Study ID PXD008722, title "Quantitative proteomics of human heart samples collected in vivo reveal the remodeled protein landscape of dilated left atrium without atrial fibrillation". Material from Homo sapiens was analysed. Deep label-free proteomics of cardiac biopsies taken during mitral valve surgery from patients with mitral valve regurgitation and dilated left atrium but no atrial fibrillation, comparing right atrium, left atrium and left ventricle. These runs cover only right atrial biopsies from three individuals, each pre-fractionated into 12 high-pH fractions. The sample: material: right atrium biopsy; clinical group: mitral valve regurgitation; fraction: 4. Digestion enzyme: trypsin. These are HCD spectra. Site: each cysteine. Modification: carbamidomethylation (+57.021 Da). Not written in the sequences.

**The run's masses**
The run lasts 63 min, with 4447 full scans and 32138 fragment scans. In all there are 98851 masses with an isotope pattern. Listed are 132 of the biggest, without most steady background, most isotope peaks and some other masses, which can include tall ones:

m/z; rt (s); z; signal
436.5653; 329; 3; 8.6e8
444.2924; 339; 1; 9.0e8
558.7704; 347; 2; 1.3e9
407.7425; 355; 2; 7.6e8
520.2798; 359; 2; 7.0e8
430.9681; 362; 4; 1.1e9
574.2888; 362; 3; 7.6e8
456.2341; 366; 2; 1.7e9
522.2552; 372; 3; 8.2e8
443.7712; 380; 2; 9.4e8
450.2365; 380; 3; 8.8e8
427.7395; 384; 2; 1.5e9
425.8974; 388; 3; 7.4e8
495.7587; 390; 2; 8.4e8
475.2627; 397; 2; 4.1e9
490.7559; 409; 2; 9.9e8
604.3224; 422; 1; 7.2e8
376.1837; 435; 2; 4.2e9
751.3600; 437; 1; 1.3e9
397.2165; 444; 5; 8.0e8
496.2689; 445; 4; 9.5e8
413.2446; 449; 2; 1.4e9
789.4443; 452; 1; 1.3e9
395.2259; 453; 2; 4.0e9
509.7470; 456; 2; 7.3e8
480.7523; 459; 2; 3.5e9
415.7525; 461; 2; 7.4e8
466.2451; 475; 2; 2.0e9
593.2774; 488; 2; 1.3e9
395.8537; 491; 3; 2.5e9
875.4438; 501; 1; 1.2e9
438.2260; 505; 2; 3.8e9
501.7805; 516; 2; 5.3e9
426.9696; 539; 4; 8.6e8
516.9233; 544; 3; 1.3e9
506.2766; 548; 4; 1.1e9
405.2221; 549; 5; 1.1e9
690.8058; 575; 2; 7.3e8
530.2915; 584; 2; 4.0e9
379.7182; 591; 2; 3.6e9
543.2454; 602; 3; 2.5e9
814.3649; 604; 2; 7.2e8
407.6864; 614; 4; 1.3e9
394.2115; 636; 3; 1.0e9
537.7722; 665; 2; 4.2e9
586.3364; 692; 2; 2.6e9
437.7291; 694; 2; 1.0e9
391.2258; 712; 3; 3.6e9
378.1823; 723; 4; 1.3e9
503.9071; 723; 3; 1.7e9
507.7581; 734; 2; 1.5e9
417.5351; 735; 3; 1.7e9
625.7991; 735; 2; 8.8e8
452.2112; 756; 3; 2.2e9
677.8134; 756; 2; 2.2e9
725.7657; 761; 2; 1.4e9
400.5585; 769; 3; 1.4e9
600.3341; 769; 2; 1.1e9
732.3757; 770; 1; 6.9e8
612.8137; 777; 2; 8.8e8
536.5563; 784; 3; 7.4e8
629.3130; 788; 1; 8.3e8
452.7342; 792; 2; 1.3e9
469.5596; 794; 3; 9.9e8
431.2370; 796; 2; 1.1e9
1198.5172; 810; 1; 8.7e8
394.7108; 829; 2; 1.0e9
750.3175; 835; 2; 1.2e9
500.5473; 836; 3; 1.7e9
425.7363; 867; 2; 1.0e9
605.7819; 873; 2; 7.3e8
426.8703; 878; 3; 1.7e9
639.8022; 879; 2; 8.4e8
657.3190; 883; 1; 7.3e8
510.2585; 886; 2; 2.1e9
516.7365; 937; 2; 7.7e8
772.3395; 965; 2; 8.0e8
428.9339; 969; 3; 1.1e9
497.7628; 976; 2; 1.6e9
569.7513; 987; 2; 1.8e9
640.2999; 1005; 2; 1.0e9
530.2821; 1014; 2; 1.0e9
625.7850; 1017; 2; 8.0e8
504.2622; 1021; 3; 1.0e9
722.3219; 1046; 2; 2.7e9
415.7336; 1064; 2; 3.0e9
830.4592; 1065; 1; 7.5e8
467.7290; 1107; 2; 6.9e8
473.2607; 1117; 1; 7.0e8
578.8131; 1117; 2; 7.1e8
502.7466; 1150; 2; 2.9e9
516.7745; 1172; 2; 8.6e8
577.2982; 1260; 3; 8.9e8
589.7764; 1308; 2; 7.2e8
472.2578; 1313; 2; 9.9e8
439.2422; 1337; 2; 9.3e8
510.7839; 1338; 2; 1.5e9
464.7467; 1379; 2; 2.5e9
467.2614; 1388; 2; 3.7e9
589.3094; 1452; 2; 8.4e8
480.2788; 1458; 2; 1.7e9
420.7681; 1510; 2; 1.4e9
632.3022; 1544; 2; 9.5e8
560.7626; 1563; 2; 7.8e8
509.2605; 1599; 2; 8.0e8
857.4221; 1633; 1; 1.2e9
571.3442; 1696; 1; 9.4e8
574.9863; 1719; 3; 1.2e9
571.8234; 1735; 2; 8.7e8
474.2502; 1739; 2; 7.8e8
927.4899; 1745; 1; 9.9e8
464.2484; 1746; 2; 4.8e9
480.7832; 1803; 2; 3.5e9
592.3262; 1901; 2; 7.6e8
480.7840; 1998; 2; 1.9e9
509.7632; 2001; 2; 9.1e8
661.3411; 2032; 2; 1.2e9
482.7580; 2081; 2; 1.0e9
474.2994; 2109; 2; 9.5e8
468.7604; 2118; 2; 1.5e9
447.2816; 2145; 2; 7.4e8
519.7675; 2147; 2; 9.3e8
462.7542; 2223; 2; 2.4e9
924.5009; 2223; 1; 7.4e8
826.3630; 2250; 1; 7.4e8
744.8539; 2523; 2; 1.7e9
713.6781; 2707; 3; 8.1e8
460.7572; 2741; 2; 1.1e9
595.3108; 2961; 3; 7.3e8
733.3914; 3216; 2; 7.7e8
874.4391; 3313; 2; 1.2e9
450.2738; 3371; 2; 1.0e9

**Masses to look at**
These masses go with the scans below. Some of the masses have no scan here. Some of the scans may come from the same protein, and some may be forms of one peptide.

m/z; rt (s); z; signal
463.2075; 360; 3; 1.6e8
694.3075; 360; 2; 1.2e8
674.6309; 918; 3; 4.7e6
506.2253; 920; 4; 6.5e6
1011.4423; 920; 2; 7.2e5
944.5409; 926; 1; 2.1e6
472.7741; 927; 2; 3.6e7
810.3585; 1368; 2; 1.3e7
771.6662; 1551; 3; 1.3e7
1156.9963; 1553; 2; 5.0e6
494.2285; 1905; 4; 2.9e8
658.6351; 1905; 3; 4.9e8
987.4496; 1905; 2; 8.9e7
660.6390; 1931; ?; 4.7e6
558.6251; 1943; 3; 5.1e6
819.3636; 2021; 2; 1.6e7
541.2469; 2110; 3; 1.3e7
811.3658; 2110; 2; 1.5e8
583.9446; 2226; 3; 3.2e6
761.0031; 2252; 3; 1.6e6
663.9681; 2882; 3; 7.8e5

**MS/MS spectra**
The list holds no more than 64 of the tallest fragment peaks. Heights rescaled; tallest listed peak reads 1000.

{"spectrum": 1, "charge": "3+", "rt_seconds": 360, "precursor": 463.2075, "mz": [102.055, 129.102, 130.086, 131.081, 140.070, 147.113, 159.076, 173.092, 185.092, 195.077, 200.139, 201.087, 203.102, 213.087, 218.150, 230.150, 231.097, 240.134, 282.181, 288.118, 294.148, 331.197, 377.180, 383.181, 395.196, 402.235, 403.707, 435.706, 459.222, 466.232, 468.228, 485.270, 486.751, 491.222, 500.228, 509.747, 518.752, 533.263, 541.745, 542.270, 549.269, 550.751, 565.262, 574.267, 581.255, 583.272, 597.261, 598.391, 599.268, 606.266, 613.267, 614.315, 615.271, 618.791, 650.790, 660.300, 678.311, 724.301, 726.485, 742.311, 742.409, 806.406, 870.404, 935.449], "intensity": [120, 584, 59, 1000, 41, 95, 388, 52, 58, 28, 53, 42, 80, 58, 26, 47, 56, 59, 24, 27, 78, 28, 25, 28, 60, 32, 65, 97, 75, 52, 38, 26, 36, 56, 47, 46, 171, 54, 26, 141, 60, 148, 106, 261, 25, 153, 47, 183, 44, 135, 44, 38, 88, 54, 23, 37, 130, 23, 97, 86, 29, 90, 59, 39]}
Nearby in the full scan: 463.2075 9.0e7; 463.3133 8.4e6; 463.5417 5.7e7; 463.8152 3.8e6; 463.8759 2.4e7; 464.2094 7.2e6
Plausible peptides:
1. SAETEKEM(ox)ATM(ox)K [99%]
Fragment assignments:
102.055	immonium E
129.102	y1-18
130.086	y1-17
131.081	a2
147.113	y1
159.076	b2
173.092	int. AT
201.087	int. AE
203.102	int. ET-28
213.087	int. ET-18
230.150	y2-64
231.097	int. ET
288.118	b3
294.148	y2
331.197	y3-64
377.180	y3-18
395.196	y3
402.235	y4-64
403.707	y7-64^2+
435.706	y7^2+
466.232	y4
468.228	y8-64^2+
491.222	y8-18^2+
500.228	y8^2+
518.752	y9-64^2+
541.745	y9-18^2+
549.269	y5-64
550.751	y9^2+
583.272	y10-64^2+
606.266	y10-18^2+
613.267	y5
615.271	y10^2+
618.791	y11-64^2+
650.790	y11^2+
678.311	y6-64
724.301	y6-18
742.311	y6
806.406	y7-64
870.404	y7
935.449	y8-64

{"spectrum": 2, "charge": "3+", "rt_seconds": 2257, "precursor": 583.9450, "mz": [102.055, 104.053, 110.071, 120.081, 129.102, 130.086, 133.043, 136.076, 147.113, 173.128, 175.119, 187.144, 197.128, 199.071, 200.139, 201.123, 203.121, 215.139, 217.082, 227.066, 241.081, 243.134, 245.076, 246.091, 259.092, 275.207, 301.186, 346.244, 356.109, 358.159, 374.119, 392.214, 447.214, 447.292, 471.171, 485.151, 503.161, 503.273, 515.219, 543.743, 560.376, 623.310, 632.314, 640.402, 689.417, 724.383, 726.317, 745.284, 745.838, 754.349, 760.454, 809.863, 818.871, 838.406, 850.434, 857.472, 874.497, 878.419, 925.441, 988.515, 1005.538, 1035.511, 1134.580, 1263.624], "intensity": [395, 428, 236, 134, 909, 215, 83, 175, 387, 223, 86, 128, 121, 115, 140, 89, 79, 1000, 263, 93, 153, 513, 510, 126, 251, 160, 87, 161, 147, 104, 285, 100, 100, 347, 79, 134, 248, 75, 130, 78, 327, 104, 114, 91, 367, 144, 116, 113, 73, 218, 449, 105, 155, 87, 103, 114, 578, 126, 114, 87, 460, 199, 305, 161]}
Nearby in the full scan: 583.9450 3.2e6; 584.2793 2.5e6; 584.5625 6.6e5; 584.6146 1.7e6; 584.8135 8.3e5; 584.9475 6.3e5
Plausible peptides:
1. LEDEEEMNAELTAKK [99%]
Fragment assignments:
102.055	immonium E
104.053	immonium M
129.102	y1-18
130.086	y1-17
147.113	y1
200.139	int. AK
215.139	a2
217.082	int. ED-28
227.066	int. ED-18
241.081	int. EE-18
243.134	b2
245.076	int. ED
246.091	int. MN
259.092	int. EE
275.207	y2
301.186	int. TAK
346.244	y3
356.109	int. EDE-18
358.159	b3
374.119	int. EDE
447.292	y4
503.161	int. EDEE
503.273	y9^2+
560.376	y5
623.310	y11-18^2+
632.314	y11^2+
689.417	y6
745.284	b6
745.838	y13-17^2+
754.349	y13^2+
760.454	y7
809.863	y14-18^2+
818.871	y14^2+
857.472	y8-17
874.497	y8
988.515	y9-17
1005.538	y9
1134.580	y10
1263.624	y11

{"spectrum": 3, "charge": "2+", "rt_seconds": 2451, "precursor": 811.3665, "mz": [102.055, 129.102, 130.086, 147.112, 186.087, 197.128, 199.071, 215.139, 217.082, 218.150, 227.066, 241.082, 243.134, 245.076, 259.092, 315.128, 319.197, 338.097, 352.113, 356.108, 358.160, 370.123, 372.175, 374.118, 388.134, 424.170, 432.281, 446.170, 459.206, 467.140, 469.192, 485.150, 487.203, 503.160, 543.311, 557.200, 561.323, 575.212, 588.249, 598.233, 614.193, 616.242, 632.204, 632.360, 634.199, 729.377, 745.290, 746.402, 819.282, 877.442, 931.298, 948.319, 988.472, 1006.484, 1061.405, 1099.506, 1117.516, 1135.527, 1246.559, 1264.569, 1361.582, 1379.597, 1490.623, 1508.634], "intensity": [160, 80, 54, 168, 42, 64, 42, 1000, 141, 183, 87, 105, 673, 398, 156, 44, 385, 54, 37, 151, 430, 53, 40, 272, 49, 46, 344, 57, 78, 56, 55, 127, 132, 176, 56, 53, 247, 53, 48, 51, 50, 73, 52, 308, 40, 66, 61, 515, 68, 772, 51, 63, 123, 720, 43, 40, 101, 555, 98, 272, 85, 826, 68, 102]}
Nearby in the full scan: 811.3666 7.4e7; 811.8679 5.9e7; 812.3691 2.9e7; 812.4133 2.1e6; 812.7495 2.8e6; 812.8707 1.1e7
Relative to scan 2, this peptide measures about 128.09 Da lighter. Shared peaks include scan 2's b2, b3, b6 and y1. Moved by the same mass: that scan's y3 to 218.150 (y2 here), y4 to 319.197 (y3 here), y5 to 432.281 (y4 here), y6 to 561.323 (y5 here), y7 to 632.360 (y6 here).
Plausible peptides:
1. LEDEEEMNAELTAK [99%]
Fragment assignments:
102.055	immonium E
129.102	y1-18
130.086	y1-17
147.112	y1
186.087	int. NA
215.139	a2
217.082	int. ED-28
218.150	y2
227.066	int. ED-18
241.082	int. EE-18
243.134	b2
245.076	int. ED
259.092	int. EE
315.128	int. NAE
319.197	y3
356.108	int. EDE-18
358.160	b3
370.123	int. EEE-18
374.118	int. EDE
388.134	int. EEE
432.281	y4
446.170	int. EMNA
459.206	a4
469.192	b4-18
487.203	b4
503.160	int. EDEE
543.311	y5-18
561.323	y5
588.249	a5
598.233	b5-18
616.242	b5
632.360	y6
729.377	y7-17
745.290	b6
746.402	y7
877.442	y8
988.472	y9-18
1006.484	y9
1061.405	b9
1117.516	y10-18
1135.527	y10
1246.559	y11-18
1264.569	y11
1361.582	y12-18
1379.597	y12
1490.623	y13-18
1508.634	y13

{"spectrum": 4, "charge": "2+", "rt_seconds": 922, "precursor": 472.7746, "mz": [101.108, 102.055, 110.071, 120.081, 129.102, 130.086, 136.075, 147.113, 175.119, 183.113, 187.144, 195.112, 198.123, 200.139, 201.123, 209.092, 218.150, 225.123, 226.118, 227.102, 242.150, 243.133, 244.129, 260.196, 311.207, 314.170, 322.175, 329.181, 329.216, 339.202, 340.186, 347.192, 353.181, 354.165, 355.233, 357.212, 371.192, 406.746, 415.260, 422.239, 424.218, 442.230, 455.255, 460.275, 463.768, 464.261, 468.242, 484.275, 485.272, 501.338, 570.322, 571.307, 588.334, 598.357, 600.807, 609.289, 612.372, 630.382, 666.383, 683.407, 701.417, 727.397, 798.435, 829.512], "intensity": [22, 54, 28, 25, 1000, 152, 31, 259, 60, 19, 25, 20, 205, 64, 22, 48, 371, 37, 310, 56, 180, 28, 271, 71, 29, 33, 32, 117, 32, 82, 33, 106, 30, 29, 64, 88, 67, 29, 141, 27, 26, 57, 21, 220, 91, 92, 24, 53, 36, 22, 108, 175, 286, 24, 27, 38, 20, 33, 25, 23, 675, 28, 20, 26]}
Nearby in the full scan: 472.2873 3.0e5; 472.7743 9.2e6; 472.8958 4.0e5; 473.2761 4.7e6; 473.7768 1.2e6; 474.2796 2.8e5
Plausible peptides:
1. N(deam)KIQLEAK [99%]
Fragment assignments:
101.108	immonium K
102.055	immonium E
129.102	y1-18
130.086	y1-17
147.113	y1
200.139	y2-18
201.123	y2-17
218.150	y2
225.123	int. LE-18
226.118	b2-18
227.102	b2-17
242.150	int. IQ
243.133	int. LE
244.129	b2
314.170	int. LEA
329.181	y3-18
329.216	a3
339.202	b3-18
340.186	b3-17
347.192	y3
353.181	int. QLE-18
355.233	int. IQL
357.212	b3
371.192	int. QLE
406.746	y7-17^2+
415.260	y7^2+
442.230	int. QLEA
460.275	y4
463.768	precursor-18^2+
464.261	precursor-17^2+
468.242	b4-17
484.275	int. IQLE
485.272	b4
570.322	y5-18
571.307	y5-17
588.334	y5
598.357	b5
683.407	y6-18
701.417	y6
727.397	b6
798.435	b7
829.512	y7

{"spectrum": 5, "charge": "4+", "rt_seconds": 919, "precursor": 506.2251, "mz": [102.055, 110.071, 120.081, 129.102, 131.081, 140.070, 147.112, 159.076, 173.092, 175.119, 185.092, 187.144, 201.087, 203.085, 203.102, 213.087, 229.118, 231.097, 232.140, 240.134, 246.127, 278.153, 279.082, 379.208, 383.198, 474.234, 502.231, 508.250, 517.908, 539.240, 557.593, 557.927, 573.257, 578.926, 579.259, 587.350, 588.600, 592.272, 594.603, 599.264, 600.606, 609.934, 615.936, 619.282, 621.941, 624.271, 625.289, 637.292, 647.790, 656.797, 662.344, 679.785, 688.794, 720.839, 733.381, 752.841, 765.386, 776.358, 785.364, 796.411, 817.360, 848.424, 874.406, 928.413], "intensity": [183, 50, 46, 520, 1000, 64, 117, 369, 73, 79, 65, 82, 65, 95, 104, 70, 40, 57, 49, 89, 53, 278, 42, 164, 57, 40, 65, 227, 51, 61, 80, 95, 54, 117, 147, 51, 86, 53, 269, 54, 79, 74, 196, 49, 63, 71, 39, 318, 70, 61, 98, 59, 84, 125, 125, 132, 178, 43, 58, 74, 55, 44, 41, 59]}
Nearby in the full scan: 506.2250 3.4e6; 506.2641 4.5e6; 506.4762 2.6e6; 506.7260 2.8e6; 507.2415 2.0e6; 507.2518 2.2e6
Against scan 1, the neutral mass is about 634.27 Da heavier. The peaks in common include that scan's b2. Shifted by that mass, divided by the ion's charge: scan 1's y2 to 928.413 (y7 here), y7^2+ to 752.841 (y12^2+ here), y8^2+ to 817.360 (y13^2+ here).
Plausible peptides:
1. SAETEKEM(ox)ATM(diox)KEEFGR [90%]
Fragment assignments:
102.055	immonium E
120.081	immonium F
131.081	a2
159.076	b2
173.092	int. AT
175.119	y1
201.087	int. AE
203.102	int. ET-28
213.087	int. ET-18
231.097	int. ET
232.140	y2
379.208	y3
383.198	y6^2+
502.231	y12^3+
508.250	y4
578.926	y14^3+
579.259	y14^3+ isotope
592.272	y10-64^2+
619.282	y5-18
621.941	y15^3+
624.271	y10^2+
637.292	y5
656.797	y11-64^2+
679.785	y11-18^2+
688.794	y11^2+
720.839	y12-64^2+
752.841	y12^2+
765.386	y6
785.364	y13-64^2+
817.360	y13^2+
928.413	y7

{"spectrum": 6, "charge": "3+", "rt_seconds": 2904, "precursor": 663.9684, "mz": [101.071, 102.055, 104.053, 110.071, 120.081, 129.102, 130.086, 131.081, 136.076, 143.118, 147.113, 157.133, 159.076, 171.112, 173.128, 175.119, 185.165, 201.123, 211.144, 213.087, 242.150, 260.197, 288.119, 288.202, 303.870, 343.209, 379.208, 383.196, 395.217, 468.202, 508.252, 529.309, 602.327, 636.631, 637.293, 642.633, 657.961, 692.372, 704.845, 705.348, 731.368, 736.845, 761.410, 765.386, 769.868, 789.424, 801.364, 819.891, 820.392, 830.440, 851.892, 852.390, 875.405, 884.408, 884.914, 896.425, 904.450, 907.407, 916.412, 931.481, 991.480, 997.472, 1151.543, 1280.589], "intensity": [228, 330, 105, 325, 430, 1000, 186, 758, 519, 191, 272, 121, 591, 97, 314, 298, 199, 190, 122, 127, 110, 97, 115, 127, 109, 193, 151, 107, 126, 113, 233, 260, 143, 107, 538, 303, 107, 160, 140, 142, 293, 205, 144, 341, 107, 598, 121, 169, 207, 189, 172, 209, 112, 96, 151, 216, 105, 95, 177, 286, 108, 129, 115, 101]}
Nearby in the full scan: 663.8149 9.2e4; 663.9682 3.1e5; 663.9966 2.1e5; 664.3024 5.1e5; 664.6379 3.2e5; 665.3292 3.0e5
Compared with scan 5, the neutral mass is about 31.99 Da lighter. The peaks in common include that scan's b2, y1, y3, y4, y5, y6 and y6^2+. Shifted by that mass, divided by the ion's charge: that scan's y7 to 896.425, y12^2+ to 736.845, y13^2+ to 801.364.
Plausible peptides:
1. SAETEKEM(ox)ATMKEEFGR [99%]
Fragment assignments:
102.055	immonium E
104.053	immonium M
120.081	immonium F
131.081	a2
159.076	b2
175.119	y1
288.119	b3
379.208	y3
383.196	y6^2+
508.252	y4
637.293	y5
642.633	precursor-64^3+
657.961	precursor-18^3+
704.845	y12-64^2+
705.348	y12-64^2+ isotope
736.845	y12^2+
765.386	y6
801.364	y13^2+
819.891	y14-64^2+
820.392	y14-64^2+ isotope
851.892	y14^2+
852.390	y14^2+ isotope
884.408	y15-64^2+
884.914	y15-64^2+ isotope
896.425	y7
907.407	y15-18^2+
916.412	y15^2+
997.472	y8
1151.543	y10-64
1280.589	y11-64

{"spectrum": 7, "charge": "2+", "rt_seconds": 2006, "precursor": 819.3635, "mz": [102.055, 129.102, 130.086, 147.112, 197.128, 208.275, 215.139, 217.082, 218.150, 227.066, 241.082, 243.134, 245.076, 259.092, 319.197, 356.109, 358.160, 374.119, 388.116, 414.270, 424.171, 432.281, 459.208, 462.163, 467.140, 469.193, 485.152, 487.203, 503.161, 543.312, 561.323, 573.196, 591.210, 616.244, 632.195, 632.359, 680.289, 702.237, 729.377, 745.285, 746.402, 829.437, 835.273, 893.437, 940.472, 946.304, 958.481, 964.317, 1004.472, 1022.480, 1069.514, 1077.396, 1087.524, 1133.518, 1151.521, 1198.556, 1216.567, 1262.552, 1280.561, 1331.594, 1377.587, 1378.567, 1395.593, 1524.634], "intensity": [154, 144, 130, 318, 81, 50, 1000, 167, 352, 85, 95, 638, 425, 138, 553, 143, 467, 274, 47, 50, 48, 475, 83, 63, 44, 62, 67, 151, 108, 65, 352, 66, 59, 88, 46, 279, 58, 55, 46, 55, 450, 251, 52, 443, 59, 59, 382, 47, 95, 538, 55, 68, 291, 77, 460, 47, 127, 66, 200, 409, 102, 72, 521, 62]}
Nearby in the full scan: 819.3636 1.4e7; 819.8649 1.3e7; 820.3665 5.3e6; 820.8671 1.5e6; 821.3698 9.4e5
Relative to scan 3, the neutral mass is about 15.99 Da heavier. The peaks in common include scan 3's b6, y1, y2, y3, y4, y5, y6 and y7. Moved by the same mass: that scan's b9 to 1077.396, y8 to 893.437, y9 to 1022.480, y10 to 1151.521, y11 to 1280.561.
Plausible peptides:
1. LEDEEEM(ox)NAELTAK [99%]
Fragment assignments:
102.055	immonium E
129.102	y1-18
130.086	y1-17
147.112	y1
215.139	a2
217.082	int. ED-28
218.150	y2
227.066	int. ED-18
241.082	int. EE-18
243.134	b2
245.076	int. ED
259.092	int. EE
319.197	y3
356.109	int. EDE-18
358.160	b3
374.119	int. EDE
414.270	y4-18
432.281	y4
459.208	a4
462.163	int. EM(ox)NA
469.193	b4-18
487.203	b4
503.161	int. EDEE
543.312	y5-18
561.323	y5
616.244	b5
632.359	y6
729.377	y7-17
745.285	b6
746.402	y7
829.437	y8-64
893.437	y8
958.481	y9-64
1004.472	y9-18
1022.480	y9
1077.396	b9
1087.524	y10-64
1133.518	y10-18
1151.521	y10
1216.567	y11-64
1262.552	y11-18
1280.561	y11
1331.594	y12-64
1377.587	y12-18
1378.567	y12-17
1395.593	y12
1524.634	y13

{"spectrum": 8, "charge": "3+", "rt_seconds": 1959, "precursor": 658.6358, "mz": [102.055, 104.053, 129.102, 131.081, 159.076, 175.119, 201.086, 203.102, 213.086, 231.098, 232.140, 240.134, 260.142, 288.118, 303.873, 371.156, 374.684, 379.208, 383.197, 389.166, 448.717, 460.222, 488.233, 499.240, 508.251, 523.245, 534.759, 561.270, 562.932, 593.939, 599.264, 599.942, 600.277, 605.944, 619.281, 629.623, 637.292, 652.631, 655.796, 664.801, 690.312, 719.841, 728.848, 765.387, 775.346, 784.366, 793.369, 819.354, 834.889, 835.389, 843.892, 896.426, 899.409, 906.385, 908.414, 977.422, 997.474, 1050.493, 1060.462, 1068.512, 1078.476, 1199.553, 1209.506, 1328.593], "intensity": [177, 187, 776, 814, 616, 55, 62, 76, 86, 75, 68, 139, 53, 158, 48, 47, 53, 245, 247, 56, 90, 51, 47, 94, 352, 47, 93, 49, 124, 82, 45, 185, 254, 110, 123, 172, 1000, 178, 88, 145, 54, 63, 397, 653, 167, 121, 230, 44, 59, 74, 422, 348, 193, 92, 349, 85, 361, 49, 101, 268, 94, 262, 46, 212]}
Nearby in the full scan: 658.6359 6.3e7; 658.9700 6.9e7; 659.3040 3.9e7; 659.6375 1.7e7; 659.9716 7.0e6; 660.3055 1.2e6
Compared with scan 6, the neutral mass is about 16.00 Da lighter. Recurring here: that scan's y1, y3, y4, y5, y6, y6^2+, y7 and y8. Shifted by that mass, divided by the ion's charge: that scan's y12^2+ to 728.848, y13^2+ to 793.369, y14^2+ to 843.892, y15^2+ to 908.414.
Plausible peptides:
1. SAETEKEMATMKEEFGR [99%]
Fragment assignments:
102.055	immonium E
104.053	immonium M
131.081	a2
159.076	b2
175.119	y1
201.086	int. AE
203.102	int. ET-28
213.086	int. ET-18
231.098	int. ET
232.140	y2
260.142	int. MK
288.118	b3
371.156	b4-18
374.684	y6-17^2+
379.208	y3
383.197	y6^2+
389.166	b4
448.717	y7^2+
460.222	int. KEMA
488.233	int. ETEK
499.240	y8^2+
508.251	y4
534.759	y9^2+
562.932	y14^3+
600.277	y10^2+
605.944	y15^3+
619.281	y5-18
629.623	y16^3+
637.292	y5
652.631	precursor-18^3+
655.796	y11-18^2+
664.801	y11^2+
719.841	y12-18^2+
728.848	y12^2+
765.387	y6
775.346	b7
784.366	y13-18^2+
793.369	y13^2+
834.889	y14-18^2+
835.389	y14-18^2+ isotope
843.892	y14^2+
896.426	y7
899.409	y15-18^2+
906.385	b8
908.414	y15^2+
977.422	b9
997.474	y8
1050.493	y9-18
1060.462	b10-18
1068.512	y9
1078.476	b10
1199.553	y10
1209.506	b11
1328.593	y11

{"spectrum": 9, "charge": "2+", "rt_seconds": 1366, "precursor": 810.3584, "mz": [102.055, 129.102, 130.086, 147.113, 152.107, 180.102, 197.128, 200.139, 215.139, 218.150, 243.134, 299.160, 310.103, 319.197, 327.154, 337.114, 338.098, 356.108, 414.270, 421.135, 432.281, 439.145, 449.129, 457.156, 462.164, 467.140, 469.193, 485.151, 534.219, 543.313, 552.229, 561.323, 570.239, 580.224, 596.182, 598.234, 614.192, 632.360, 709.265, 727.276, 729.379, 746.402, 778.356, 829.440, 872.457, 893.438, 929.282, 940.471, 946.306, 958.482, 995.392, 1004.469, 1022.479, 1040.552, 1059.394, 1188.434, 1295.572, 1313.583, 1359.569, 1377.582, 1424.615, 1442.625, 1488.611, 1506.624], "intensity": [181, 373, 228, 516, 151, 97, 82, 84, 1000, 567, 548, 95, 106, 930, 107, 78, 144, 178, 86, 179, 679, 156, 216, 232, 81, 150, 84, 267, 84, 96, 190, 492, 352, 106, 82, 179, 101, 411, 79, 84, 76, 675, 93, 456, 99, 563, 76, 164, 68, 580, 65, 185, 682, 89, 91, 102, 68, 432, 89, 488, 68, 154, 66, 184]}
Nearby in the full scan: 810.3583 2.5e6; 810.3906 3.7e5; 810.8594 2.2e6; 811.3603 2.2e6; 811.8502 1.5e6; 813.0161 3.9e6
Against scan 7, the neutral mass is about 18.01 Da lighter. Recurring here: that scan's y2, y3, y4, y5, y6, y7, y8 and y9. Shifted by that mass: scan 7's b4 to 469.193, b5 to 598.234, b6 to 727.276, b9 to 1059.394, y12 to 1377.582.
Plausible peptides:
1. LED(-h2o)EEEM(ox)NAELTAK [70%]
2. LEDE(-h2o)EEM(ox)NAELTAK [15%]
3. LEDEE(-h2o)EM(ox)NAELTAK [5%]
The peaks do not settle the modification site.
Fragment assignments (top candidate):
102.055	immonium E
129.102	y1-18
130.086	y1-17
147.113	y1
200.139	y2-18
215.139	a2
218.150	y2
243.134	b2
319.197	y3
338.098	int. ED(-h2o)E-18
356.108	int. ED(-h2o)E
414.270	y4-18
432.281	y4
462.164	int. EM(ox)NA
469.193	b4
485.151	int. ED(-h2o)EE
543.313	y5-18
561.323	y5
570.239	a5
580.224	b5-18
598.234	b5
632.360	y6
709.265	b6-18
727.276	b6
729.379	y7-17
746.402	y7
778.356	precursor-64^2+
829.440	y8-64
893.438	y8
958.482	y9-64
995.392	b9-64
1004.469	y9-18
1022.479	y9
1059.394	b9
1188.434	b10
1313.583	y12-64
1359.569	y12-18
1377.582	y12
1442.625	y13-64
1488.611	y13-18
1506.624	y13

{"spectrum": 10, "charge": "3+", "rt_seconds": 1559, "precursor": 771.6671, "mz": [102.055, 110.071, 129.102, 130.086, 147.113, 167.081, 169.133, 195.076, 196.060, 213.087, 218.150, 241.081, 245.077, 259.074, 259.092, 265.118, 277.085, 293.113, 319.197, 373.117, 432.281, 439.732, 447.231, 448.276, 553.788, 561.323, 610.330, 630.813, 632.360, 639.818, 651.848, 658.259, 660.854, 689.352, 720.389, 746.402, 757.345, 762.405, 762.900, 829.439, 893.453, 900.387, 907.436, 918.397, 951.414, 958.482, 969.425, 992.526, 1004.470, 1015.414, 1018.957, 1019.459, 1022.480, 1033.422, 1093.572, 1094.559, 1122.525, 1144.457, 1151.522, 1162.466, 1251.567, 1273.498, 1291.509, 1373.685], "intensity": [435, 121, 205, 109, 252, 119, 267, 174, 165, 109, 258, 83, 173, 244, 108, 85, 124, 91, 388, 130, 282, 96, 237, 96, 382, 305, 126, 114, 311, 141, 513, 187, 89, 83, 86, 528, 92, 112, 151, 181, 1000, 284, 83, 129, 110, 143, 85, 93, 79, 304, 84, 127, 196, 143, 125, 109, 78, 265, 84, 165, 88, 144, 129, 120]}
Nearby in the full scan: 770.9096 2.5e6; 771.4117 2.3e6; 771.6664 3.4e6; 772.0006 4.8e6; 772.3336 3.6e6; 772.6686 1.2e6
Relative to scan 7, this peptide measures about 675.27 Da heavier. Recurring here: that scan's y2, y3, y4, y5, y6, y7, y9 and y10. Shifted by that mass: that scan's b2 to 918.397 (b7 here), b3 to 1033.422 (b8 here), b4 to 1162.466 (b9 here), b5 to 1291.509 (b10 here).
Plausible peptides:
1. EM(ox)NERLEDEEEM(ox)NAELTAK [99%]
Fragment assignments:
102.055	a1
129.102	y1-18
130.086	y1-17
147.113	y1
213.087	b2-64
218.150	y2
241.081	int. EE-18
245.077	int. ED
259.074	b2-18
259.092	int. EE
277.085	b2
319.197	y3
373.117	b3-18
432.281	y4
561.323	y5
632.360	y6
658.259	b5-18
746.402	y7
829.439	y8-64
900.387	b7-18
918.397	b7
958.482	y9-64
969.425	b8-64
1004.470	y9-18
1015.414	b8-18
1018.957	y17^2+
1019.459	y17^2+ isotope
1022.480	y9
1033.422	b8
1144.457	b9-18
1151.522	y10
1162.466	b9
1273.498	b10-18
1291.509	b10
Further peaks fit a co-eluting peptide: RLQNAHTGLDLTVPQHQEVR (3+), giving b6 720.389, y7 893.453, y8 992.526, y9 1093.572

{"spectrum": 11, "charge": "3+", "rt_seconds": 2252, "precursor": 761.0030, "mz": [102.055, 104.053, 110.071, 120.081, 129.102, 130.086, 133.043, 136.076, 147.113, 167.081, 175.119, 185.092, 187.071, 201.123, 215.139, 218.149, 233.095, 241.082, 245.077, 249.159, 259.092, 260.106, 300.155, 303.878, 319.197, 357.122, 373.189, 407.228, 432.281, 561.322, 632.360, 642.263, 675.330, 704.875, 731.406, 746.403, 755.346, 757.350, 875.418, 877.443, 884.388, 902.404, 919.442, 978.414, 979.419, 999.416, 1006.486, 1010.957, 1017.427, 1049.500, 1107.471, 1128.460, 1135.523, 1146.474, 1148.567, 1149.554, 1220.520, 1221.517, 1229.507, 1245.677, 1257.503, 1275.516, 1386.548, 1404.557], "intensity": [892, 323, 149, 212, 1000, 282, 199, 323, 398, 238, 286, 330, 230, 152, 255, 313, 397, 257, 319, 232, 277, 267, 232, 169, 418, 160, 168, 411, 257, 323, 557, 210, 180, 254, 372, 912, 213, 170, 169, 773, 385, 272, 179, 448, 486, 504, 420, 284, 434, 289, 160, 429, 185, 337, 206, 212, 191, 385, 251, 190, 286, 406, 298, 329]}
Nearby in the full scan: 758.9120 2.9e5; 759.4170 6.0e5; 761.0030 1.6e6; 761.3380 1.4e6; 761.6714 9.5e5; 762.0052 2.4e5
Against scan 10, this peptide measures about 31.99 Da lighter. The peaks in common include that scan's y1, y2, y3, y4, y5, y6 and y7.
Plausible peptides:
1. EMNERLEDEEEMNAELTAK [99%]
Fragment assignments:
102.055	a1
104.053	immonium M
129.102	y1-18
130.086	y1-17
147.113	y1
201.123	y2-17
215.139	int. LT
218.149	y2
233.095	a2
241.082	int. EE-18
245.077	int. ED
259.092	int. EE
319.197	y3
357.122	b3-18
432.281	y4
561.322	y5
632.360	y6
642.263	b5-18
746.403	y7
755.346	b6-18
877.443	y8
884.388	b7-18
902.404	b7
999.416	b8-18
1006.486	y9
1010.957	y17^2+
1017.427	b8
1128.460	b9-18
1135.523	y10
1146.474	b9
1257.503	b10-18
1275.516	b10
1386.548	b11-18
1404.557	b11

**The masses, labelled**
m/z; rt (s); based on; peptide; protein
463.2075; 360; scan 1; SAETEKEM(ox)ATM(ox)K; MYH6 (or a close relative)
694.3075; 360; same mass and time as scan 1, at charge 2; SAETEKEM(ox)ATM(ox)K; MYH6 (or a close relative)
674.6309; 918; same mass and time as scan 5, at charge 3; SAETEKEM(ox)ATM(diox)KEEFGR; MYH6
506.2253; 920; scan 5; SAETEKEM(ox)ATM(diox)KEEFGR; MYH6
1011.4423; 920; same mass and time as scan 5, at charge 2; SAETEKEM(ox)ATM(diox)KEEFGR; MYH6
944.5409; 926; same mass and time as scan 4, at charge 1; N(deam)KIQLEAK; MYH6 (or a close relative)
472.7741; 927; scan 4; N(deam)KIQLEAK; MYH6 (or a close relative)
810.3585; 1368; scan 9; LED(-h2o)EEEM(ox)NAELTAK (site uncertain); MYH6 (or a close relative)
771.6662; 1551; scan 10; EM(ox)NERLEDEEEM(ox)NAELTAK; MYH6 (or a close relative)
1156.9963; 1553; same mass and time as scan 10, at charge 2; EM(ox)NERLEDEEEM(ox)NAELTAK; MYH6 (or a close relative)
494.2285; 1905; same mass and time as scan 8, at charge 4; SAETEKEMATMKEEFGR; MYH6
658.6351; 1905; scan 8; SAETEKEMATMKEEFGR; MYH6
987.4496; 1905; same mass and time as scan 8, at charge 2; SAETEKEMATMKEEFGR; MYH6
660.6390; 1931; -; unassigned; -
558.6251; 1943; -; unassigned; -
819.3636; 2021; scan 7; LEDEEEM(ox)NAELTAK; MYH6 (or a close relative)
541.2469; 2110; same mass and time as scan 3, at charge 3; LEDEEEMNAELTAK; MYH6 (or a close relative)
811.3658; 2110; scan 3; LEDEEEMNAELTAK; MYH6 (or a close relative)
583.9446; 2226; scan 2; LEDEEEMNAELTAKK; MYH6 (or a close relative)
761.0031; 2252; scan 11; EMNERLEDEEEMNAELTAK; MYH6 (or a close relative)
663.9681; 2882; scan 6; SAETEKEM(ox)ATMKEEFGR; MYH6

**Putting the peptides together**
- Scans 1, 2, 3, 4, 5, 6, 7, 8, 9, 10 and 11: 6 peptides of Myosin-6 (MYH6, P13533). These scans cover residues 844-860, 913-920 and 923-942 of its 1939 residues. 5 of the peptides could also come from a close relative.